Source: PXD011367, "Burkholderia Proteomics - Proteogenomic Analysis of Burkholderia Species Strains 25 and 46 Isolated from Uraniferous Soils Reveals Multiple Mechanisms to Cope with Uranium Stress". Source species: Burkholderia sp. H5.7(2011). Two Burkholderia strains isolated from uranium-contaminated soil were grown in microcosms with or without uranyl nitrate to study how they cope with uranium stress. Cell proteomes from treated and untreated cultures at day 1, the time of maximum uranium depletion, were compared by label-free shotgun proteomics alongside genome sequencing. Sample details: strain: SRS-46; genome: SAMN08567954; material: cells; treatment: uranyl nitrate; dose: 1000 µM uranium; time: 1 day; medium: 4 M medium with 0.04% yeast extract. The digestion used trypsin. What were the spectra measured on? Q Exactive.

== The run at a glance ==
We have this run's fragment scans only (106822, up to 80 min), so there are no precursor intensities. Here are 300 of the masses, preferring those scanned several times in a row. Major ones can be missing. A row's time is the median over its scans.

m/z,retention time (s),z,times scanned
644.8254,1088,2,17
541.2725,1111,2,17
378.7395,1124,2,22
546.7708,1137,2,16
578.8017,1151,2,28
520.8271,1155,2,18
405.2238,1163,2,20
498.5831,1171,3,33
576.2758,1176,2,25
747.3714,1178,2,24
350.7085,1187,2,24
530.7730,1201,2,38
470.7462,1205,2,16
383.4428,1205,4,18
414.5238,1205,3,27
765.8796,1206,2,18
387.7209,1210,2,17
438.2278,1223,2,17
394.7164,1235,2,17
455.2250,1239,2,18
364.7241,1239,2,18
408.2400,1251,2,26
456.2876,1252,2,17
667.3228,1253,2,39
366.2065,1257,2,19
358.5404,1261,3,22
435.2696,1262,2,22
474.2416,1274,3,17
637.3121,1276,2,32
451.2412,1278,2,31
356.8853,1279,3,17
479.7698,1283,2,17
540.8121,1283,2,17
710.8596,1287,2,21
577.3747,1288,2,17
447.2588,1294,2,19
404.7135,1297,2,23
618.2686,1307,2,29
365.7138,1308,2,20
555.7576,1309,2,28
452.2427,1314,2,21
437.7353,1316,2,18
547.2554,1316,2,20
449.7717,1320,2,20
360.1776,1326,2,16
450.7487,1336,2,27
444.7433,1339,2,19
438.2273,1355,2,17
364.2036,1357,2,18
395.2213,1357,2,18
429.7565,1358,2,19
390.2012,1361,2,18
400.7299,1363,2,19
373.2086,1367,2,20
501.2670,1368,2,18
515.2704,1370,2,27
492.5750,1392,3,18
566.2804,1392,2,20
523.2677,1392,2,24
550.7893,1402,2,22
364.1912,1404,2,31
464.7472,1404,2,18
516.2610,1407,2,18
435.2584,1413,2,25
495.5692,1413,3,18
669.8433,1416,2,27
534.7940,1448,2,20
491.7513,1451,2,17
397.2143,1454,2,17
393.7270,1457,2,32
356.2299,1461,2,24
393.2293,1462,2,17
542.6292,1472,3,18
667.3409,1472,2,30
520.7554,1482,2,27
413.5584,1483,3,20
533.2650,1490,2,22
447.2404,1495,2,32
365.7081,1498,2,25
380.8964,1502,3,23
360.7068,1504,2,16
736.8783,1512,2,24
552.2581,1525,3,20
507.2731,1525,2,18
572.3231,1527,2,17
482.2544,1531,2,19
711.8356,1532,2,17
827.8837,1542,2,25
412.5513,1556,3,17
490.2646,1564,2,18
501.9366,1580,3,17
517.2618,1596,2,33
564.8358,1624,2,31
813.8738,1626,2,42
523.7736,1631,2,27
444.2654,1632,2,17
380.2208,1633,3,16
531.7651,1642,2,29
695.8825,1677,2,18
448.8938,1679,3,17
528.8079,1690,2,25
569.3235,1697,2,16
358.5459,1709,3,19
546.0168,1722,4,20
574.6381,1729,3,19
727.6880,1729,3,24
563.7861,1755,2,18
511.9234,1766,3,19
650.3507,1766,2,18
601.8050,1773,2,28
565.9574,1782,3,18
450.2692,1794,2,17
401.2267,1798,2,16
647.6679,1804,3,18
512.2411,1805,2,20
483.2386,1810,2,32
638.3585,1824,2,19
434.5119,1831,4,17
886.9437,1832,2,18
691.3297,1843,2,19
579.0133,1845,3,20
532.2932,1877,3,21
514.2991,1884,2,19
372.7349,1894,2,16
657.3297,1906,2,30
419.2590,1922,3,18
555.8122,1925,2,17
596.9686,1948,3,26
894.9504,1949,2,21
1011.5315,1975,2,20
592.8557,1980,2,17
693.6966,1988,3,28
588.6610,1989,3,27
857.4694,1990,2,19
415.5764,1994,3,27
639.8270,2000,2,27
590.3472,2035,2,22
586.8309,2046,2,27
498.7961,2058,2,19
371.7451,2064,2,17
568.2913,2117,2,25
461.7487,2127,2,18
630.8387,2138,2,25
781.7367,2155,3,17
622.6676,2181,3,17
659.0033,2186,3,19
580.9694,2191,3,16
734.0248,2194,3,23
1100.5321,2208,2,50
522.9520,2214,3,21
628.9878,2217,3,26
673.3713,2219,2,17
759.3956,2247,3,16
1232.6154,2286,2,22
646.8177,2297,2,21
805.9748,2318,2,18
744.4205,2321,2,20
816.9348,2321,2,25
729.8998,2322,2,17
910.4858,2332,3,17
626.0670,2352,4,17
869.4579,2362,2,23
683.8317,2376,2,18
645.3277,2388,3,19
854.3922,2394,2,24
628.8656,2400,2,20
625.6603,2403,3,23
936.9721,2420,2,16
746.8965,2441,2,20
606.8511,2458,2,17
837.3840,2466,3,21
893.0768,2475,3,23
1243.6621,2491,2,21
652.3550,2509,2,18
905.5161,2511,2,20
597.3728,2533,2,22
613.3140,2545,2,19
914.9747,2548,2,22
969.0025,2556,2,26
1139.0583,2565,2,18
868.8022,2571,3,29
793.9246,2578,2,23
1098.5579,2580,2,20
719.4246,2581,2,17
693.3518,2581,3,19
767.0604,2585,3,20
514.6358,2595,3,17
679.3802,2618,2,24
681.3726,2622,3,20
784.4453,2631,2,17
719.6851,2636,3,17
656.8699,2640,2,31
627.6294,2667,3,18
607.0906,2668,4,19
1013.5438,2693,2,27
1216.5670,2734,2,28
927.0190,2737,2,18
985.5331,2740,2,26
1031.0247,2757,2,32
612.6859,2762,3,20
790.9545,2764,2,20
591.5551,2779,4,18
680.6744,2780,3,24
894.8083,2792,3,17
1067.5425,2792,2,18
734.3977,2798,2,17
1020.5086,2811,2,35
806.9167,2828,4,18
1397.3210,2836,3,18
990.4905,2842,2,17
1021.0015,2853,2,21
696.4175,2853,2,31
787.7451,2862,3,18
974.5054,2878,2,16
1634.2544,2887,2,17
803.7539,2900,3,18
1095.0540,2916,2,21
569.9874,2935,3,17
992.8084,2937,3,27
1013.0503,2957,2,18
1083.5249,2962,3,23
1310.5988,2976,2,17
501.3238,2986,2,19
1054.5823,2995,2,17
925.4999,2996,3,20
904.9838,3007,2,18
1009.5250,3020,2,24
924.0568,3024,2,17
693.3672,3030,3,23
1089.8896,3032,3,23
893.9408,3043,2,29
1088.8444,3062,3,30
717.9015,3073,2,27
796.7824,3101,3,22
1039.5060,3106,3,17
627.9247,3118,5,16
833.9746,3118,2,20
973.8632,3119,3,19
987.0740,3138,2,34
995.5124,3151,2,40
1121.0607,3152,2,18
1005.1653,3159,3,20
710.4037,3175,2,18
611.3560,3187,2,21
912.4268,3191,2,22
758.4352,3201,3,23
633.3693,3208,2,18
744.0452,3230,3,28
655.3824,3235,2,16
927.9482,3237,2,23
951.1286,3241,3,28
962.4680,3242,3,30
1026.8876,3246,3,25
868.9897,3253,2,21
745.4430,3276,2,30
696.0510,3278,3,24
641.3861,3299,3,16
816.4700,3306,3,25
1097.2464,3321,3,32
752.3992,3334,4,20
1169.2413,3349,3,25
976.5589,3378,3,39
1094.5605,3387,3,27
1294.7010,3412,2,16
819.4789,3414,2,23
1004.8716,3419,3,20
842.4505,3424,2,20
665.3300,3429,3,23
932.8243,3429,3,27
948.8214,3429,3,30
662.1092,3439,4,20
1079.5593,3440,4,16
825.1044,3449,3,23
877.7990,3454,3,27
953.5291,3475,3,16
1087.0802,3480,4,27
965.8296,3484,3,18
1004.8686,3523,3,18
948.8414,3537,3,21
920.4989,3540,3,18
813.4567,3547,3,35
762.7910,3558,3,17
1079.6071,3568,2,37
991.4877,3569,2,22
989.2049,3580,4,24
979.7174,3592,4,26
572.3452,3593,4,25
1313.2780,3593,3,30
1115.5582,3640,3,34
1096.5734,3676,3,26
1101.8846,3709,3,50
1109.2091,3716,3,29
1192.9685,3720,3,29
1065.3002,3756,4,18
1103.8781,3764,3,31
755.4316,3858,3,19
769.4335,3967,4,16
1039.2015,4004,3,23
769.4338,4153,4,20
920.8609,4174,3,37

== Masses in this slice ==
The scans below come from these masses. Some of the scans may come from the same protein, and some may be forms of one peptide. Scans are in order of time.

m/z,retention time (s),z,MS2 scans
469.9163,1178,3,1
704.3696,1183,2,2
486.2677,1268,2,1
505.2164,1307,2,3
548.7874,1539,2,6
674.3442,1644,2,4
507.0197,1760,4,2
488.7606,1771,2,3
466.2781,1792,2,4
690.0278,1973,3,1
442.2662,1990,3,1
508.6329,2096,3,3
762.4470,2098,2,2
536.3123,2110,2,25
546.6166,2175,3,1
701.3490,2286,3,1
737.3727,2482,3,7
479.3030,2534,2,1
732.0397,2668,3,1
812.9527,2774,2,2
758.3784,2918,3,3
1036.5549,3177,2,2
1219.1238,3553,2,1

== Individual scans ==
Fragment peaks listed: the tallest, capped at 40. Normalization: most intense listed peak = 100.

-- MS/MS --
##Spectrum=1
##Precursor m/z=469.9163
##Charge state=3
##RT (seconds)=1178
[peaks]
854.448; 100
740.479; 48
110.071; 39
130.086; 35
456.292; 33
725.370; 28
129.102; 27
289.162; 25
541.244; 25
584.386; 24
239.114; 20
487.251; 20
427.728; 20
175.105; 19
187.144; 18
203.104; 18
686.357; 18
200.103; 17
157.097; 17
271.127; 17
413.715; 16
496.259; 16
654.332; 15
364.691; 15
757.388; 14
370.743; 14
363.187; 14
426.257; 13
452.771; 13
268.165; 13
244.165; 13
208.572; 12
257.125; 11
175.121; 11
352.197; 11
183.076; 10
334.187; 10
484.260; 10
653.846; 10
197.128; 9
Interpretation: TTITHPATTTHAR (99%)
Annotated peaks: 110.071 imm H, 175.105 a2, 175.121 y1, 203.104 b2, 334.187 int ITH-H2O, 352.197 int ITH, 427.728 y8++, 484.260 y4, 487.251 y9-H2O++, 496.259 y9++, 653.846 y12++, 686.357 y6, 757.388 y7, 854.448 y8

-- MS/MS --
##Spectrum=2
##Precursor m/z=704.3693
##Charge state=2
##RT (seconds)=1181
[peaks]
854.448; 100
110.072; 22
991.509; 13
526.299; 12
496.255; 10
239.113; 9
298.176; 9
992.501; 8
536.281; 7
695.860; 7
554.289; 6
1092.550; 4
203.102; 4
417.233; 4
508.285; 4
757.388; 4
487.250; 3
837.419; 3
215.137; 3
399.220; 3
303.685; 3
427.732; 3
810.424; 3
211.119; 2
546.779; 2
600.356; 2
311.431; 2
The same neutral mass as scan 1, at another charge and at about the same time. The peaks in common include that scan's b2, y7, y8, y8++ and y9++.
Interpretation: TTITHPATTTHAR (90%)
Annotated peaks: 110.072 imm H, 203.102 b2, 211.119 int TH-CO, 215.137 int TI, 239.113 int TH, 298.176 b3-H2O, 399.220 b4-H2O, 417.233 b4, 427.732 y8++, 487.250 y9-H2O++, 496.255 y9++, 526.299 a5, 536.281 b5-H2O, 546.779 y10++, 554.289 b5, 695.860 p-NH3++, 757.388 y7, 837.419 y8-NH3, 854.448 y8, 991.509 y9, 1092.550 y10

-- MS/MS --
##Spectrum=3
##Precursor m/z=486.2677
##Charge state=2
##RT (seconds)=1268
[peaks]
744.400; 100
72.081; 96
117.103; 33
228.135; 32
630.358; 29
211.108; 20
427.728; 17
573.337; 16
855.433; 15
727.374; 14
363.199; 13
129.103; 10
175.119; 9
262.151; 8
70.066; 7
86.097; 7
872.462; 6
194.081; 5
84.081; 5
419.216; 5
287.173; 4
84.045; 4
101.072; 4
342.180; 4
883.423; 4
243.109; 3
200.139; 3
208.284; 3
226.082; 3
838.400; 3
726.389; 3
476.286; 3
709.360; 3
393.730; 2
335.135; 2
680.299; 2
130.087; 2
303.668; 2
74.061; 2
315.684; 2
Interpretation: VQNGPLTSR (99%)
Annotated peaks: 70.066 imm P, 72.081 imm V, 74.061 imm T, 84.045 imm Q-NH3, 86.097 imm L/I, 101.072 imm Q, 175.119 y1, 200.139 a2, 211.108 b2-NH3, 228.135 b2, 243.109 int QN, 262.151 y2, 287.173 y5++, 315.684 y6++, 342.180 b3, 363.199 y3, 427.728 y8-H2O++, 476.286 y4, 573.337 y5, 630.358 y6, 726.389 y7-H2O, 727.374 y7-NH3, 744.400 y7, 855.433 y8-NH3, 872.462 y8

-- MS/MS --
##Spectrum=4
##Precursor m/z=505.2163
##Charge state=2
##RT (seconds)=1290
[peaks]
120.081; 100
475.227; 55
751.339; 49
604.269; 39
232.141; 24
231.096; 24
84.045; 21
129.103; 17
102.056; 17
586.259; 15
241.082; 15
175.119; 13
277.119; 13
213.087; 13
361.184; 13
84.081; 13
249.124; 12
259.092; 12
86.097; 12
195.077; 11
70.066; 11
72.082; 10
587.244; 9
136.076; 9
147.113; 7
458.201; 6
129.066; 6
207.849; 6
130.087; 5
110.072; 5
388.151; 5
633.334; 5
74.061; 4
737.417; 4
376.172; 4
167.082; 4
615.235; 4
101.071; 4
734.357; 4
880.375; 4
Interpretation: EEFENEGR (99%)
Annotated peaks: 84.045 imm E-H2O, 102.056 a1, 120.081 imm F, 175.119 y1, 231.096 a2, 232.141 y2, 241.082 b2-H2O, 249.124 int EF-CO, 259.092 b2, 277.119 int EF, 361.184 y3, 376.172 y6++, 388.151 b3-H2O, 458.201 y4-NH3, 475.227 y4, 586.259 y5-H2O, 587.244 y5-NH3, 604.269 y5, 751.339 y6, 880.375 y7

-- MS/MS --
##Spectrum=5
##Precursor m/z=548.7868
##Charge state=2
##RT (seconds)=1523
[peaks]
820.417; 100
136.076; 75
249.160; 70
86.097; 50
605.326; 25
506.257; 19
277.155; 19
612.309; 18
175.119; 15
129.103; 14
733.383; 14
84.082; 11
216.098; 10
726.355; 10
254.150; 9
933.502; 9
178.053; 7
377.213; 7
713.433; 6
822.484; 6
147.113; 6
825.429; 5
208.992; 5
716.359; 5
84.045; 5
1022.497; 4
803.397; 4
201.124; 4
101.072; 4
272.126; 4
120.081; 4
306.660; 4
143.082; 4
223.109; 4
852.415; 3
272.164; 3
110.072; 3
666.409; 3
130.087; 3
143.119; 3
Interpretation: YLSQVETTR (99%)
Annotated peaks: 84.045 imm E-H2O, 86.097 imm L/I, 101.072 imm Q, 136.076 imm Y, 175.119 y1, 201.124 int LS, 216.098 int SQ, 249.160 a2, 277.155 b2, 377.213 y3, 506.257 y4, 605.326 y5, 716.359 y6-NH3, 733.383 y6, 803.397 b7-H2O, 820.417 y7, 933.502 y8

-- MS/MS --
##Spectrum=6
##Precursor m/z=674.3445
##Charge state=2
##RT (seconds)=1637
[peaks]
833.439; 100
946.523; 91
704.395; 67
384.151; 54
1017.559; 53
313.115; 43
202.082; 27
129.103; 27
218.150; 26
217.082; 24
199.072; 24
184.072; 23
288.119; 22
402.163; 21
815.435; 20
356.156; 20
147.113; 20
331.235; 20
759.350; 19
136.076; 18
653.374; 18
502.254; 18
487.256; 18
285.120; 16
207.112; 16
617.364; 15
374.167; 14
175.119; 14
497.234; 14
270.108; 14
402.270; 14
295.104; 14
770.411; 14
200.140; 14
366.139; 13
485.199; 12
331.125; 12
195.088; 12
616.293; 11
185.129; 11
Interpretation: GGSEALESNTALAK (99%)
Annotated peaks: 129.103 y1-H2O, 147.113 y1, 184.072 b3-H2O, 185.129 int AL, 199.072 int SE-H2O, 200.140 y2-H2O, 202.082 b3, 217.082 int SE, 218.150 y2, 270.108 int SEA-H2O, 288.119 int SEA, 313.115 b4-H2O, 331.125 b4, 331.235 y3, 374.167 a5, 384.151 b5-H2O, 402.163 b5, 402.270 y4, 497.234 b6-H2O, 617.364 y6, 704.395 y7, 815.435 y8-H2O, 833.439 y8, 946.523 y9, 1017.559 y10

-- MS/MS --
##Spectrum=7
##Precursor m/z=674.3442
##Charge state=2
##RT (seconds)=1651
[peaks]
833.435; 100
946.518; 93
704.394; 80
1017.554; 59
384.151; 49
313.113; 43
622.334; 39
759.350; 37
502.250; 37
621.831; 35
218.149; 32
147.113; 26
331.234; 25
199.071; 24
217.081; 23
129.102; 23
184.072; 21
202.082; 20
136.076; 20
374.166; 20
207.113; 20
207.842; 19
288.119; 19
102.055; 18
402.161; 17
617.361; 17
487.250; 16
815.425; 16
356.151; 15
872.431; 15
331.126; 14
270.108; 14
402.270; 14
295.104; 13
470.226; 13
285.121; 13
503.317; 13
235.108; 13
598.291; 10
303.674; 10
The same precursor as scan 6 and at about the same time. Shared peaks include that scan's y2, y3, y4, y6, y7, y8, y9 and y10.
Interpretation: GGSEALESNTALAK (99%)
Annotated peaks: 102.055 imm E, 129.102 y1-H2O, 147.113 y1, 184.072 b3-H2O, 199.071 int SE-H2O, 202.082 b3, 217.081 int SE, 218.149 y2, 270.108 int SEA-H2O, 288.119 int SEA, 313.113 b4-H2O, 331.126 b4, 331.234 y3, 374.166 a5, 384.151 b5-H2O, 402.161 b5, 402.270 y4, 503.317 y5, 617.361 y6, 704.394 y7, 815.425 y8-H2O, 833.435 y8, 946.518 y9, 1017.554 y10

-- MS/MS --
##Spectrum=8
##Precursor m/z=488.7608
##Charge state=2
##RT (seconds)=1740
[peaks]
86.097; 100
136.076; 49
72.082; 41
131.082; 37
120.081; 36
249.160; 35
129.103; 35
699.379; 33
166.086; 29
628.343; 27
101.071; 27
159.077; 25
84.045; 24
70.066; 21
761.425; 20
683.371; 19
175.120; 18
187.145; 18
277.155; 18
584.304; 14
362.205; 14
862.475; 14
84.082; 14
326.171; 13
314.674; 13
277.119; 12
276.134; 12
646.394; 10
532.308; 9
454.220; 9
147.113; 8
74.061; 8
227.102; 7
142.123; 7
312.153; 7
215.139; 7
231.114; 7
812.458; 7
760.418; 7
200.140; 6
Interpretation: SAAKPEVQF (99%)
Annotated peaks: 70.066 imm P, 72.082 imm V, 84.045 imm E-H2O, 84.082 imm K-NH3, 101.071 imm Q, 120.081 imm F, 131.082 a2, 159.077 b2, 166.086 y1, 276.134 y2-H2O, 277.119 y2-NH3, 326.171 int PEV, 584.304 b6, 683.371 b7

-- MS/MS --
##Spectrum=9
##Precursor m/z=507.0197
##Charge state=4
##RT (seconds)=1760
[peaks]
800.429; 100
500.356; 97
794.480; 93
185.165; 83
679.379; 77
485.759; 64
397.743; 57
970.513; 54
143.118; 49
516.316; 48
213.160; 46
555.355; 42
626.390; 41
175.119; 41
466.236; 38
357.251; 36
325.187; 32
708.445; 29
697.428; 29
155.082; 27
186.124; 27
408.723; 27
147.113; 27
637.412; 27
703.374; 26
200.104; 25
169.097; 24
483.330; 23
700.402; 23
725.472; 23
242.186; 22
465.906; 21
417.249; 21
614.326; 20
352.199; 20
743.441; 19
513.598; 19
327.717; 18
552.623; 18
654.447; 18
Interpretation: QAGLVEGKNSAPGHYVIER (90%)
Annotated peaks: 175.119 y1, 200.104 b2, 352.199 b4-H2O, 408.723 y6++, 417.249 y3, 485.759 y8++, 516.316 y4, 552.623 y15+++, 679.379 y5, 970.513 y8

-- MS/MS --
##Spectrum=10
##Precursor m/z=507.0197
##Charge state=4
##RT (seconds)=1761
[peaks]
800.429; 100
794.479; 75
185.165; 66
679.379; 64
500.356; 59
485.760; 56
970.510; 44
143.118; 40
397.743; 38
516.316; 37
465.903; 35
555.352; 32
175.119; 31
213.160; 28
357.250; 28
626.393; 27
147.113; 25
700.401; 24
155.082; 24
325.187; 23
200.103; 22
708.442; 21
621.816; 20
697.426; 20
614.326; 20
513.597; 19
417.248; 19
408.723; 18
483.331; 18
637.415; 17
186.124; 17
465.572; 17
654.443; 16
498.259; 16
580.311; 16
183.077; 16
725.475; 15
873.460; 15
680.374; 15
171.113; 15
Same precursor as scan 9 and at about the same time. Recurring here: that scan's b2, y1, y3, y4, y5, y6++, y8 and y8++.
Interpretation: QAGLVEGKNSAPGHYVIER (99%)
Annotated peaks: 175.119 y1, 183.077 b2-NH3, 200.103 b2, 408.723 y6++, 417.248 y3, 485.760 y8++, 516.316 y4, 580.311 b6-H2O, 621.816 y11++, 679.379 y5, 873.460 y7, 970.510 y8

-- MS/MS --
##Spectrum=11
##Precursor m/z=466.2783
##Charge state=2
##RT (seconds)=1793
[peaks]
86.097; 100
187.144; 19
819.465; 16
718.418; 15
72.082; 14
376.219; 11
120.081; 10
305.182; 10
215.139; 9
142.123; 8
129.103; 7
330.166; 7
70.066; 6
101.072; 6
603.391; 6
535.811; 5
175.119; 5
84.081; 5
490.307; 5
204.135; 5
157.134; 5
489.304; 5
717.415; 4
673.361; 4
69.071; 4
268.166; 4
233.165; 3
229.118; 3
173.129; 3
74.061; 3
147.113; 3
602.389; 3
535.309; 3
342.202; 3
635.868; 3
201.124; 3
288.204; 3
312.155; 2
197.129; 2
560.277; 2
Interpretation: ITDLIATGK (99%)
Annotated peaks: 74.061 imm T, 84.081 imm K-NH3, 86.097 imm L/I, 129.103 y1-H2O, 147.113 y1, 187.144 a2, 197.129 b2-H2O, 201.124 int DL-CO, 204.135 y2, 215.139 b2, 229.118 int DL, 305.182 y3, 312.155 b3-H2O, 330.166 b3, 342.202 int DLI, 376.219 y4, 489.304 y5, 602.389 y6, 717.415 y7

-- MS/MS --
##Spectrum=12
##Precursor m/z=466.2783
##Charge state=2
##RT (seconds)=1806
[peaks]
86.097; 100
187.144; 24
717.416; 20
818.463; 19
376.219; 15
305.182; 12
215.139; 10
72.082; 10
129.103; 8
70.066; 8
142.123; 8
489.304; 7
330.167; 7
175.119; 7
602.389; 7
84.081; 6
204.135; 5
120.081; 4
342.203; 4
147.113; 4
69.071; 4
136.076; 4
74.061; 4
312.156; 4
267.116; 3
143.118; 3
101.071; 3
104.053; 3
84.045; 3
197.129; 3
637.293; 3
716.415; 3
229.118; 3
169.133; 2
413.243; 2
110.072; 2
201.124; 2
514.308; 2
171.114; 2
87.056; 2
The same precursor as scan 11 and at about the same time. The peaks in common include that scan's b3, y1, y2, y3, y4, y5, y6 and y7.
Interpretation: ITDLIATGK (99%)
Annotated peaks: 74.061 imm T, 84.081 imm K-NH3, 86.097 imm L/I, 129.103 y1-H2O, 147.113 y1, 187.144 a2, 197.129 b2-H2O, 201.124 int DL-CO, 204.135 y2, 215.139 b2, 229.118 int DL, 305.182 y3, 312.156 b3-H2O, 330.167 b3, 342.203 int DLI, 376.219 y4, 413.243 int DLIA, 489.304 y5, 602.389 y6, 717.416 y7, 818.463 y8

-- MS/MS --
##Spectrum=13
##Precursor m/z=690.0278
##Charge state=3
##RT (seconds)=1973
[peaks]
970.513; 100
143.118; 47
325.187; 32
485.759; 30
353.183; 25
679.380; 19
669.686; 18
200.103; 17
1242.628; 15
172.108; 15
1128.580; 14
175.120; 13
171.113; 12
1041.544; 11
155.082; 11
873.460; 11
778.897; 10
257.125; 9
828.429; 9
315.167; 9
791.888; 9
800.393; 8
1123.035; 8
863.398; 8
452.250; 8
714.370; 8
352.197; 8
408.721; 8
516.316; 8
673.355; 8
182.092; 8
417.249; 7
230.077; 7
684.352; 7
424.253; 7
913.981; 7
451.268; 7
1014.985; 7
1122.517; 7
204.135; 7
Interpretation: none found

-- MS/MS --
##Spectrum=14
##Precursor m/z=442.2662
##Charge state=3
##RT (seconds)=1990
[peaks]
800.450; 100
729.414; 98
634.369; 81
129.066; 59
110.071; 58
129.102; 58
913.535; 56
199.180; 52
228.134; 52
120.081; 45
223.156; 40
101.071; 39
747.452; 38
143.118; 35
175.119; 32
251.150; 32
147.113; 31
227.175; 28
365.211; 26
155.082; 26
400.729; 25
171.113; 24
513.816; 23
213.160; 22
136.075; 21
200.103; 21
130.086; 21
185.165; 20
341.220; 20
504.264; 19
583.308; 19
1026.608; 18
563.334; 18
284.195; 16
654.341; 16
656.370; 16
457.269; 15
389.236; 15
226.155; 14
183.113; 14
Interpretation: AGAVLIAPKDLEK (99%)
Annotated peaks: 101.071 a2, 129.066 b2, 129.102 y1-H2O, 130.086 y1-NH3, 143.118 int AV-CO, 147.113 y1, 171.113 int AV, 185.165 int VL-CO, 199.180 int LI-CO, 200.103 b3, 213.160 int VL, 226.155 int PK, 227.175 int LI, 228.134 int GAV, 284.195 int AVL, 341.220 int GAVL, 365.211 y6++, 389.236 y3, 400.729 y7++, 457.269 y8++, 504.264 y4, 513.816 y9++, 583.308 int PKDLE, 729.414 y6, 800.450 y7, 913.535 y8

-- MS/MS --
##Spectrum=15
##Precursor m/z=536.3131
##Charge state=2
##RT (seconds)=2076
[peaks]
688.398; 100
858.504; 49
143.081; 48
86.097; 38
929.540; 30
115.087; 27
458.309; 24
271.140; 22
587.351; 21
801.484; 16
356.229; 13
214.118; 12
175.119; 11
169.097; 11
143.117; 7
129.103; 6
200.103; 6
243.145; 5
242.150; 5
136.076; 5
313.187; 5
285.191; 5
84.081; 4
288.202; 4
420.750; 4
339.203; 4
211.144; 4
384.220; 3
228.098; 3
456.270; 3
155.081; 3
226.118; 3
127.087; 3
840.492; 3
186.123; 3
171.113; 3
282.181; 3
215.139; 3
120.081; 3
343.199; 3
Interpretation: AAAGITEGLIR (99%)
Annotated peaks: 86.097 imm L/I, 115.087 a2, 143.081 b2, 143.117 int GI-CO, 171.113 int GI, 175.119 y1, 186.123 a3, 200.103 int AAG, 214.118 b3, 215.139 int IT, 242.150 int AGI, 243.145 a4, 271.140 b4, 288.202 y2, 313.187 int AAGI, 343.199 int AGIT, 356.229 a5, 384.220 b5, 420.750 y8-H2O++, 456.270 y9-H2O++, 458.309 y4, 587.351 y5, 688.398 y6, 801.484 y7, 840.492 y8-H2O, 858.504 y8, 929.540 y9

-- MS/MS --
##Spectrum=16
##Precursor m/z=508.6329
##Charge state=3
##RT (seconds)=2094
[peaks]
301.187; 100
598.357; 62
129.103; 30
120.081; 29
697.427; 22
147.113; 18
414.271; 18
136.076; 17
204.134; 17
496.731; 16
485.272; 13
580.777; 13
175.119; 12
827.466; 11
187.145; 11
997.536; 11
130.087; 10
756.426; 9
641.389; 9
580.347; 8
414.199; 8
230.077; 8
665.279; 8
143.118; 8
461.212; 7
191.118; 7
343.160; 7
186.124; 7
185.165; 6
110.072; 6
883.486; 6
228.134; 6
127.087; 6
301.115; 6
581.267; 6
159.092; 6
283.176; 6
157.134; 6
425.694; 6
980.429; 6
Interpretation: KPTGTLVADNLLPGK (99%)
Annotated peaks: 129.103 y1-H2O, 130.087 y1-NH3, 147.113 y1, 186.124 y2-H2O, 204.134 y2, 228.134 int NL, 230.077 int DN, 283.176 y3-H2O, 301.115 int ADN, 301.187 y3, 343.160 int DNL, 414.199 int ADNL, 414.271 y4, 485.272 b5, 580.347 b6-H2O, 598.357 b6, 697.427 b7, 756.426 y7, 827.466 y8, 883.486 b9, 997.536 b10

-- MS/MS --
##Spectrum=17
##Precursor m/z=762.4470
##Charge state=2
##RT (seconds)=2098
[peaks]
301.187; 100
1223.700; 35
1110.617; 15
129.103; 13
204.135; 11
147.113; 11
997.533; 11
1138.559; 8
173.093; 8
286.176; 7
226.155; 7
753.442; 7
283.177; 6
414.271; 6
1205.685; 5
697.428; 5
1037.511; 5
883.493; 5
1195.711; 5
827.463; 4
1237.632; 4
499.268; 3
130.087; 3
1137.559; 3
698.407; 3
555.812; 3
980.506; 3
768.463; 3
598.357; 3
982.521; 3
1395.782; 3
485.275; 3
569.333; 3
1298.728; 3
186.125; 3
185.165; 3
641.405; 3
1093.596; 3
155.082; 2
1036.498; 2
The same neutral mass as scan 16, in a different charge state and at about the same time. Shared peaks include that scan's b7, b9, b10, y1, y2, y3, y4 and y8.
Interpretation: KPTGTLVADNLLPGK (99%)
Annotated peaks: 129.103 y1-H2O, 130.087 y1-NH3, 147.113 y1, 155.082 int PG, 186.125 y2-H2O, 204.135 y2, 226.155 b2, 283.177 y3-H2O, 301.187 y3, 414.271 y4, 485.275 b5, 499.268 b10++, 555.812 b11++, 569.333 int PTGTLV, 598.357 b6, 641.405 y6, 697.428 b7, 753.442 p-H2O++, 768.463 b8, 827.463 y8, 883.493 b9, 980.506 b10-NH3, 997.533 b10, 1093.596 b11-NH3, 1110.617 b11, 1195.711 a12, 1205.685 b12-H2O, 1223.700 b12, 1298.728 y13, 1395.782 y14

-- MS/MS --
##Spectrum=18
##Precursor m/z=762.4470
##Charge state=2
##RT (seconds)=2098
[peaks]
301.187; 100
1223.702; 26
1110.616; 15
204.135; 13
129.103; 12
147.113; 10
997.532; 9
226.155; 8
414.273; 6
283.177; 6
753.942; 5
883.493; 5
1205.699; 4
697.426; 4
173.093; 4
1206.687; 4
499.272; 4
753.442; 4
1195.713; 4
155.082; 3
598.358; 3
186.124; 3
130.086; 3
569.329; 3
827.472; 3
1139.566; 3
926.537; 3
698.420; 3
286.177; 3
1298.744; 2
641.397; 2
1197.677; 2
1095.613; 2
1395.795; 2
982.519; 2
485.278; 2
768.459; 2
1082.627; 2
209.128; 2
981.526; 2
Same precursor as scan 17 and at about the same time. Recurring here: scan 17's y1, y2, y3, y4, y6, y8, y13 and y14.
Interpretation: KPTGTLVADNLLPGK (99%)
Annotated peaks: 129.103 y1-H2O, 130.086 y1-NH3, 147.113 y1, 155.082 int PG, 186.124 y2-H2O, 204.135 y2, 209.128 b2-NH3, 226.155 b2, 283.177 y3-H2O, 301.187 y3, 414.273 y4, 485.278 b5, 499.272 b10++, 569.329 int PTGTLV, 598.358 b6, 641.397 y6, 697.426 b7, 753.442 p-H2O++, 753.942 p-NH3++, 768.459 b8, 827.472 y8, 883.493 b9, 926.537 y9, 997.532 b10, 1082.627 a11, 1110.616 b11, 1195.713 a12, 1197.677 y12, 1205.699 b12-H2O, 1206.687 b12-NH3, 1223.702 b12, 1298.744 y13, 1395.795 y14

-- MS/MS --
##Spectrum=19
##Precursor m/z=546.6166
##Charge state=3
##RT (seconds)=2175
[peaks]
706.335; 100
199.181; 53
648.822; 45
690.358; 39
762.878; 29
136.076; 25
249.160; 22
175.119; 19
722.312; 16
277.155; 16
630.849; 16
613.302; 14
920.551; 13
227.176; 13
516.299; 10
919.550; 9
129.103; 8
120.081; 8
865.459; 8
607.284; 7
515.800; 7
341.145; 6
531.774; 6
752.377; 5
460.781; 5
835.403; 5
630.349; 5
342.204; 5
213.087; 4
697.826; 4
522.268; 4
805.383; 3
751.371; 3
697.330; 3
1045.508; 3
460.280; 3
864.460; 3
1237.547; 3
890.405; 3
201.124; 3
Interpretation: LLDAYTRDPAFAER (99%)
Annotated peaks: 120.081 imm F, 136.076 imm Y, 175.119 y1, 199.181 a2, 213.087 int DP, 227.176 b2, 342.204 b3, 522.268 y4, 531.774 y9++, 613.302 y10++, 648.822 y11++, 690.358 y6, 697.330 y12-H2O++, 697.826 y12-NH3++, 706.335 y12++, 762.878 y13++, 805.383 y7, 1045.508 y9-NH3

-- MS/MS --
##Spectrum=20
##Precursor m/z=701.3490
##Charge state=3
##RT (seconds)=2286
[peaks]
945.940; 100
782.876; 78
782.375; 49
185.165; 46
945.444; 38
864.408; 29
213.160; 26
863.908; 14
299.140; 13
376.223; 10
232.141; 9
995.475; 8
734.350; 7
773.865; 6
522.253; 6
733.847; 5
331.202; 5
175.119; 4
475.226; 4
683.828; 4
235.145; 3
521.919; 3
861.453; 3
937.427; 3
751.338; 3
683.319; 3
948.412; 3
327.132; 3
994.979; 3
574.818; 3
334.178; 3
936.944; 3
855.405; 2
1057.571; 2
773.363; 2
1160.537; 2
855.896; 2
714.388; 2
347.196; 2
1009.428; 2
Compared with scan 4, this peptide measures about 1092.61 Da heavier. Recurring here: scan 4's y1, y2, y4 and y6.
Interpretation: LVYYPTVTREEFENEGR (99%)
Annotated peaks: 175.119 y1, 185.165 a2, 213.160 b2, 232.141 y2, 299.140 int YY-CO, 327.132 int YY, 376.223 b3, 475.226 y4, 683.319 y11++, 733.847 y12++, 734.350 y12++ 13C, 751.338 y6, 773.363 y13-H2O++, 773.865 y13-NH3++, 782.375 y13++, 782.876 y13++ 13C, 863.908 y14++, 945.444 y15++, 994.979 y16++, 1009.428 y8

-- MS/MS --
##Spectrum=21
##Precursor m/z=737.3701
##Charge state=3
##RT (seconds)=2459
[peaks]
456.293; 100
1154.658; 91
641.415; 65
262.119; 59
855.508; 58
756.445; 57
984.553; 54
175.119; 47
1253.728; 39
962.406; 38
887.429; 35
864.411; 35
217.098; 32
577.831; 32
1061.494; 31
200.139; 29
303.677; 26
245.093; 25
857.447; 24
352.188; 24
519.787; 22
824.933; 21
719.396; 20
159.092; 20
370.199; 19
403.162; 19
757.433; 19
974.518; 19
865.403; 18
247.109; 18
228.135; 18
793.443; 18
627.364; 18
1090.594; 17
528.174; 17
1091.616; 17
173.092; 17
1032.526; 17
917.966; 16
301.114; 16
Interpretation: FNNGEFTM(ox)VGLEVDGKPLAR (99%)
Annotated peaks: 175.119 y1, 245.093 b2-NH3, 247.109 int M(ox)V, 262.119 b2, 301.114 int NGE, 456.293 y4, 577.831 y11++, 627.364 y12++, 641.415 y6, 756.445 y7, 824.933 y15++, 855.508 y8, 917.966 y17++, 984.553 y9, 1154.658 y11, 1253.728 y12

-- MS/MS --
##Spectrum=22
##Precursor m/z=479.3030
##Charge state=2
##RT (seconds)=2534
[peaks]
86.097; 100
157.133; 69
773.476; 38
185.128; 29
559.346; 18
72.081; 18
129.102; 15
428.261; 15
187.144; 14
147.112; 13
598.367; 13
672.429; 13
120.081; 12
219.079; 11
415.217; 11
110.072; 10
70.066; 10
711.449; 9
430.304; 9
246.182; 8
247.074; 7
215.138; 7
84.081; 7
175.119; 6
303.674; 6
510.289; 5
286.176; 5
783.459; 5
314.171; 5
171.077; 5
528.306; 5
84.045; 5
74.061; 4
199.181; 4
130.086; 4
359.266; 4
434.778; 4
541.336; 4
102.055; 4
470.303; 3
Interpretation: ALTLEALVK (99%)
Annotated peaks: 72.081 imm V, 74.061 imm T, 84.045 imm E-H2O, 84.081 imm K-NH3, 86.097 imm L/I, 102.055 imm E, 129.102 y1-H2O, 130.086 y1-NH3, 147.112 y1, 157.133 a2, 185.128 b2, 187.144 int LT-CO, 215.138 int LT, 246.182 y2, 286.176 b3, 314.171 int LEA, 359.266 y3, 415.217 int TLEA, 430.304 y4, 434.778 y8-H2O++, 470.303 p-H2O++, 510.289 b5-H2O, 528.306 b5, 541.336 y5-H2O, 559.346 y5, 672.429 y6, 773.476 y7

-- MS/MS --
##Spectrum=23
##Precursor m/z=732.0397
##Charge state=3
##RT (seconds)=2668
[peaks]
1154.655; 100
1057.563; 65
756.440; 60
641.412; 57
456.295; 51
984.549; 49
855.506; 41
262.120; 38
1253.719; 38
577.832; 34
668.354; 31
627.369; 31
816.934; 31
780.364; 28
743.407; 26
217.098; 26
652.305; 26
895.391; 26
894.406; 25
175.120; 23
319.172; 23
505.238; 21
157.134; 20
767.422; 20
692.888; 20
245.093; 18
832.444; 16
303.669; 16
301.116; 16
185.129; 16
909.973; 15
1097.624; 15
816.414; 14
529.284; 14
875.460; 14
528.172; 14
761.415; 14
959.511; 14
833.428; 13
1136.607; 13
Against scan 21, the neutral mass is about 15.99 Da lighter. The peaks in common include that scan's y6, y7, y8, y9, y11, y11++, y12 and y12++. Shifted by that mass, divided by the ion's charge: that scan's y15++ to 816.934, y17++ to 909.973.
Interpretation: FNNGEFTMVGLEVDGKPLAR (99%)
Annotated peaks: 157.134 int LA-CO, 175.120 y1, 185.129 int LA, 245.093 b2-NH3, 262.120 b2, 301.116 int NGE, 456.295 y4, 577.832 y11++, 627.369 y12++, 641.412 y6, 692.888 y13++, 743.407 y14++, 756.440 y7, 816.934 y15++, 855.506 y8, 909.973 y17++, 984.549 y9, 1097.624 y10, 1154.655 y11, 1253.719 y12

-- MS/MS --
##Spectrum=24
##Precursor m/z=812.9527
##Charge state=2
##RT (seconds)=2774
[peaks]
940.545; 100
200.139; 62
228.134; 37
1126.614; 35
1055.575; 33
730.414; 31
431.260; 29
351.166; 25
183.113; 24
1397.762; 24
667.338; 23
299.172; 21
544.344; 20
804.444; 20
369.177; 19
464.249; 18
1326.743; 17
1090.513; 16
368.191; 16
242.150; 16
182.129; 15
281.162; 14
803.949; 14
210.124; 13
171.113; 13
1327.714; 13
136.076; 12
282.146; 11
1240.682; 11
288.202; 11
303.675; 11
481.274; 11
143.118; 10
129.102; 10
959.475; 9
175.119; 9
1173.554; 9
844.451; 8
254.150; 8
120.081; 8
Interpretation: QVASLADPIGEIGNLK (99%)
Annotated peaks: 129.102 y1-H2O, 200.139 a2, 210.124 b2-H2O, 228.134 b2, 281.162 b3-H2O, 282.146 b3-NH3, 299.172 b3, 368.191 b4-H2O, 369.177 b4-NH3, 431.260 y4, 481.274 b5-H2O, 544.344 y5, 667.338 b7-H2O, 730.414 y7, 803.949 p-H2O++, 804.444 p-NH3++, 940.545 y9, 1055.575 y10, 1126.614 y11, 1326.743 y13, 1397.762 y14
Likely co-fragmented peptide: AVAFM(ox)MDDALLAGER (2+, m/z 813.39): 171.113 b2, 175.119 y1, 242.150 b3, 844.451 y8, 959.475 y9, 1090.513 y10

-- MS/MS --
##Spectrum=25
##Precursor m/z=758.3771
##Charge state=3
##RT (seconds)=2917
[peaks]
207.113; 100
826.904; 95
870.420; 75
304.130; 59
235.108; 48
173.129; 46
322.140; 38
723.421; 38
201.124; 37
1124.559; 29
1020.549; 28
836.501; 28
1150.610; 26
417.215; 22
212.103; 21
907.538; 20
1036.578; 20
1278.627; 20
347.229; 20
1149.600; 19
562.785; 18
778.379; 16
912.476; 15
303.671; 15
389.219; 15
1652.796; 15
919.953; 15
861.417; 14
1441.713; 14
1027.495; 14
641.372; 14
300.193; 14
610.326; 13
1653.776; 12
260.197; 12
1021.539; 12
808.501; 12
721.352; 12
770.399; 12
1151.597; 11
Interpretation: AYSIVSPNYEEHLEFFSIK (99%)
Annotated peaks: 173.129 int SI-CO, 201.124 int SI, 207.113 a2, 212.103 int PN, 235.108 b2, 260.197 y2, 300.193 int SIV, 304.130 b3-H2O, 322.140 b3, 347.229 y3, 417.215 b4-H2O, 641.372 y5, 721.352 y11++, 770.399 y6, 778.379 y12++, 826.904 y13++, 861.417 y14-H2O++, 870.420 y14++, 919.953 y15++, 1020.549 y8, 1149.600 y9, 1150.610 y9 13C, 1278.627 y10, 1441.713 y11, 1652.796 y13

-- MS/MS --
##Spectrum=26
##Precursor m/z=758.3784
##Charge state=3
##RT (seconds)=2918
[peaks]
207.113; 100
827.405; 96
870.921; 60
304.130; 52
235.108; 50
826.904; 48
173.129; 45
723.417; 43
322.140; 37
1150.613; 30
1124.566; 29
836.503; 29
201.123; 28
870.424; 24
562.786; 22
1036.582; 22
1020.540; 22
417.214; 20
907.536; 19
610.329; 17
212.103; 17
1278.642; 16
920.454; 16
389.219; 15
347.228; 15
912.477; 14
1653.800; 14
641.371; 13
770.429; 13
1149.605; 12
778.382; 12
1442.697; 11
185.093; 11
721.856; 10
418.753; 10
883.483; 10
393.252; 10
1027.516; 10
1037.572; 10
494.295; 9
The same precursor as scan 25 and at about the same time. Recurring here: that scan's y3, y5, y8, y9, y10, y12++, y13++ and y14++.
Interpretation: AYSIVSPNYEEHLEFFSIK (99%)
Annotated peaks: 173.129 int SI-CO, 185.093 int SP, 201.123 int SI, 207.113 a2, 212.103 int PN, 235.108 b2, 304.130 b3-H2O, 322.140 b3, 347.228 y3, 417.214 b4-H2O, 494.295 y4, 641.371 y5, 778.382 y12++, 826.904 y13++, 870.424 y14++, 883.483 y7, 1020.540 y8, 1149.605 y9, 1278.642 y10

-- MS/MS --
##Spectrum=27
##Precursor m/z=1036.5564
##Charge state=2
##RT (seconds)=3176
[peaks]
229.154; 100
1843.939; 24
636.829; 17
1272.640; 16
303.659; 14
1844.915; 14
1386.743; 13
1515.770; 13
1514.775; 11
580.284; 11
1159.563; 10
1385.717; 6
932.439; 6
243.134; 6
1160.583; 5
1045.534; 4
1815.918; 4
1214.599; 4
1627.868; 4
Interpretation: SVYVRDPDLNLIEISEPI (90%)
Annotated peaks: 229.154 y2, 243.134 int IE, 580.284 b10++, 636.829 b11++, 932.439 b8, 1045.534 b9, 1159.563 b10, 1272.640 b11, 1385.717 b12, 1514.775 b13, 1515.770 b13 13C, 1627.868 b14, 1843.939 b16

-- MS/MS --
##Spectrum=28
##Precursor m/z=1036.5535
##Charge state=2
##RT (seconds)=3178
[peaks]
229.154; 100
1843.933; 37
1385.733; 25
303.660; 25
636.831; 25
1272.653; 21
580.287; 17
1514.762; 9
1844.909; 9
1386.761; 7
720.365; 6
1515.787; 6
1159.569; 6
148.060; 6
Same precursor as scan 27 and at about the same time. Recurring here: scan 27's b10, b10++, b11, b11++, b12, b16 and y2.
Interpretation: SVYVRDPDLNLIEISEPI (90%)
Annotated peaks: 229.154 y2, 580.287 b10++, 636.831 b11++, 720.365 b6, 1159.569 b10, 1272.653 b11, 1385.733 b12, 1843.933 b16

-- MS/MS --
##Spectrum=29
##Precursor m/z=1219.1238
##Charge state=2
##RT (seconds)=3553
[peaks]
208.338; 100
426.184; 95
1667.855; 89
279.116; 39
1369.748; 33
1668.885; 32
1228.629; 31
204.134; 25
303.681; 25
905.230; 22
Interpretation: MFFLETPSNPLTELADIEAIGK isolated at M+1 (55%)
Annotated peaks: 204.134 y2, 279.116 b2, 426.184 b3, 1369.748 y13

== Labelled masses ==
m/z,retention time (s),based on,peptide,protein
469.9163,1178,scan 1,TTITHPATTTHAR,metZ
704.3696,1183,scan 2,TTITHPATTTHAR,metZ
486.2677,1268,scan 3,VQNGPLTSR,ferredoxin--NADP(+) reductase (A0AAW3N8P9)
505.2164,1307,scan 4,EEFENEGR,ferredoxin--NADP(+) reductase (A0AAW3N8P9)
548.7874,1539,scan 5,YLSQVETTR,lpxD
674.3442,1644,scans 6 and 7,GGSEALESNTALAK,proA
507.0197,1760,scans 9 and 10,QAGLVEGKNSAPGHYVIER,ferredoxin--NADP(+) reductase (A0AAW3N8P9)
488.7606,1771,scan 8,SAAKPEVQF,Phytanoyl-CoA dioxygenase (A0A0J6A4J9)
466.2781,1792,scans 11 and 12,ITDLIATGK,a variant or close relative of ferredoxin--NADP(+) reductase (A0AAW3N8P9)
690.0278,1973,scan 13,no label,-
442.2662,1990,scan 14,AGAVLIAPKDLEK,lpxD
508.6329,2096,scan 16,KPTGTLVADNLLPGK,ferredoxin--NADP(+) reductase (A0AAW3N8P9)
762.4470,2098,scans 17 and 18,KPTGTLVADNLLPGK,ferredoxin--NADP(+) reductase (A0AAW3N8P9)
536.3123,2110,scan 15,AAAGITEGLIR,metZ
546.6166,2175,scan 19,LLDAYTRDPAFAER,Phytanoyl-CoA dioxygenase (A0A0J6A4J9)
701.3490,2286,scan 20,LVYYPTVTREEFENEGR,ferredoxin--NADP(+) reductase (A0AAW3N8P9)
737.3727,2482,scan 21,FNNGEFTM(ox)VGLEVDGKPLAR,ferredoxin--NADP(+) reductase (A0AAW3N8P9)
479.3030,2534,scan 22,ALTLEALVK,lpxD
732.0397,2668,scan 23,FNNGEFTMVGLEVDGKPLAR,ferredoxin--NADP(+) reductase (A0AAW3N8P9)
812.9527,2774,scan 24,QVASLADPIGEIGNLK,proA
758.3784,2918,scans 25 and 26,AYSIVSPNYEEHLEFFSIK,ferredoxin--NADP(+) reductase (A0AAW3N8P9)
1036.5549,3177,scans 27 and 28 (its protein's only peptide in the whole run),SVYVRDPDLNLIEISEPI,Glyoxalase/Bleomycin resistance /Dioxygenase superfamily protein (A0AA89CHG4) (rests on one peptide)
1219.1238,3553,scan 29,MFFLETPSNPLTELADIEAIGK isolated at M+1 (uncertain),"metZ, if the peptide is right"

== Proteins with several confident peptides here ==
- Scans 1, 2 and 15: 2 peptides of O-succinylhomoserine sulfhydrylase (metZ, A0A102KJB2, Burkholderia ubonensis). These scans cover residues 346-358 and 365-375 of its 396 residues. Scan 29 may belong here too.
- Scans 3, 4, 9, 10, 11, 12, 16, 17, 18, 20, 21, 23, 25 and 26: 8 peptides of ferredoxin--NADP(+) reductase (WK53_00310, A0AAW3N8P9, Burkholderia ubonensis) or of its close relatives.
- Scans 5, 14 and 22: 3 peptides of UDP-3-O-acylglucosamine N-acyltransferase (lpxD, A0A119MMQ1, Burkholderia ubonensis). These scans cover residues 2-10 and 46-67 of its 360 residues.
- Scans 6, 7 and 24: 2 peptides of Gamma-glutamyl phosphate reductase (proA, A0A2S8J3D9, Burkholderia cepacia). These scans cover residues 87-102 and 149-162 of its 423 residues.
- Scans 8 and 19: 2 peptides of Phytanoyl-CoA dioxygenase (VL15_07825, A0A0J6A4J9, Burkholderia cepacia). These scans cover residues 78-91 and 249-257 of its 257 residues.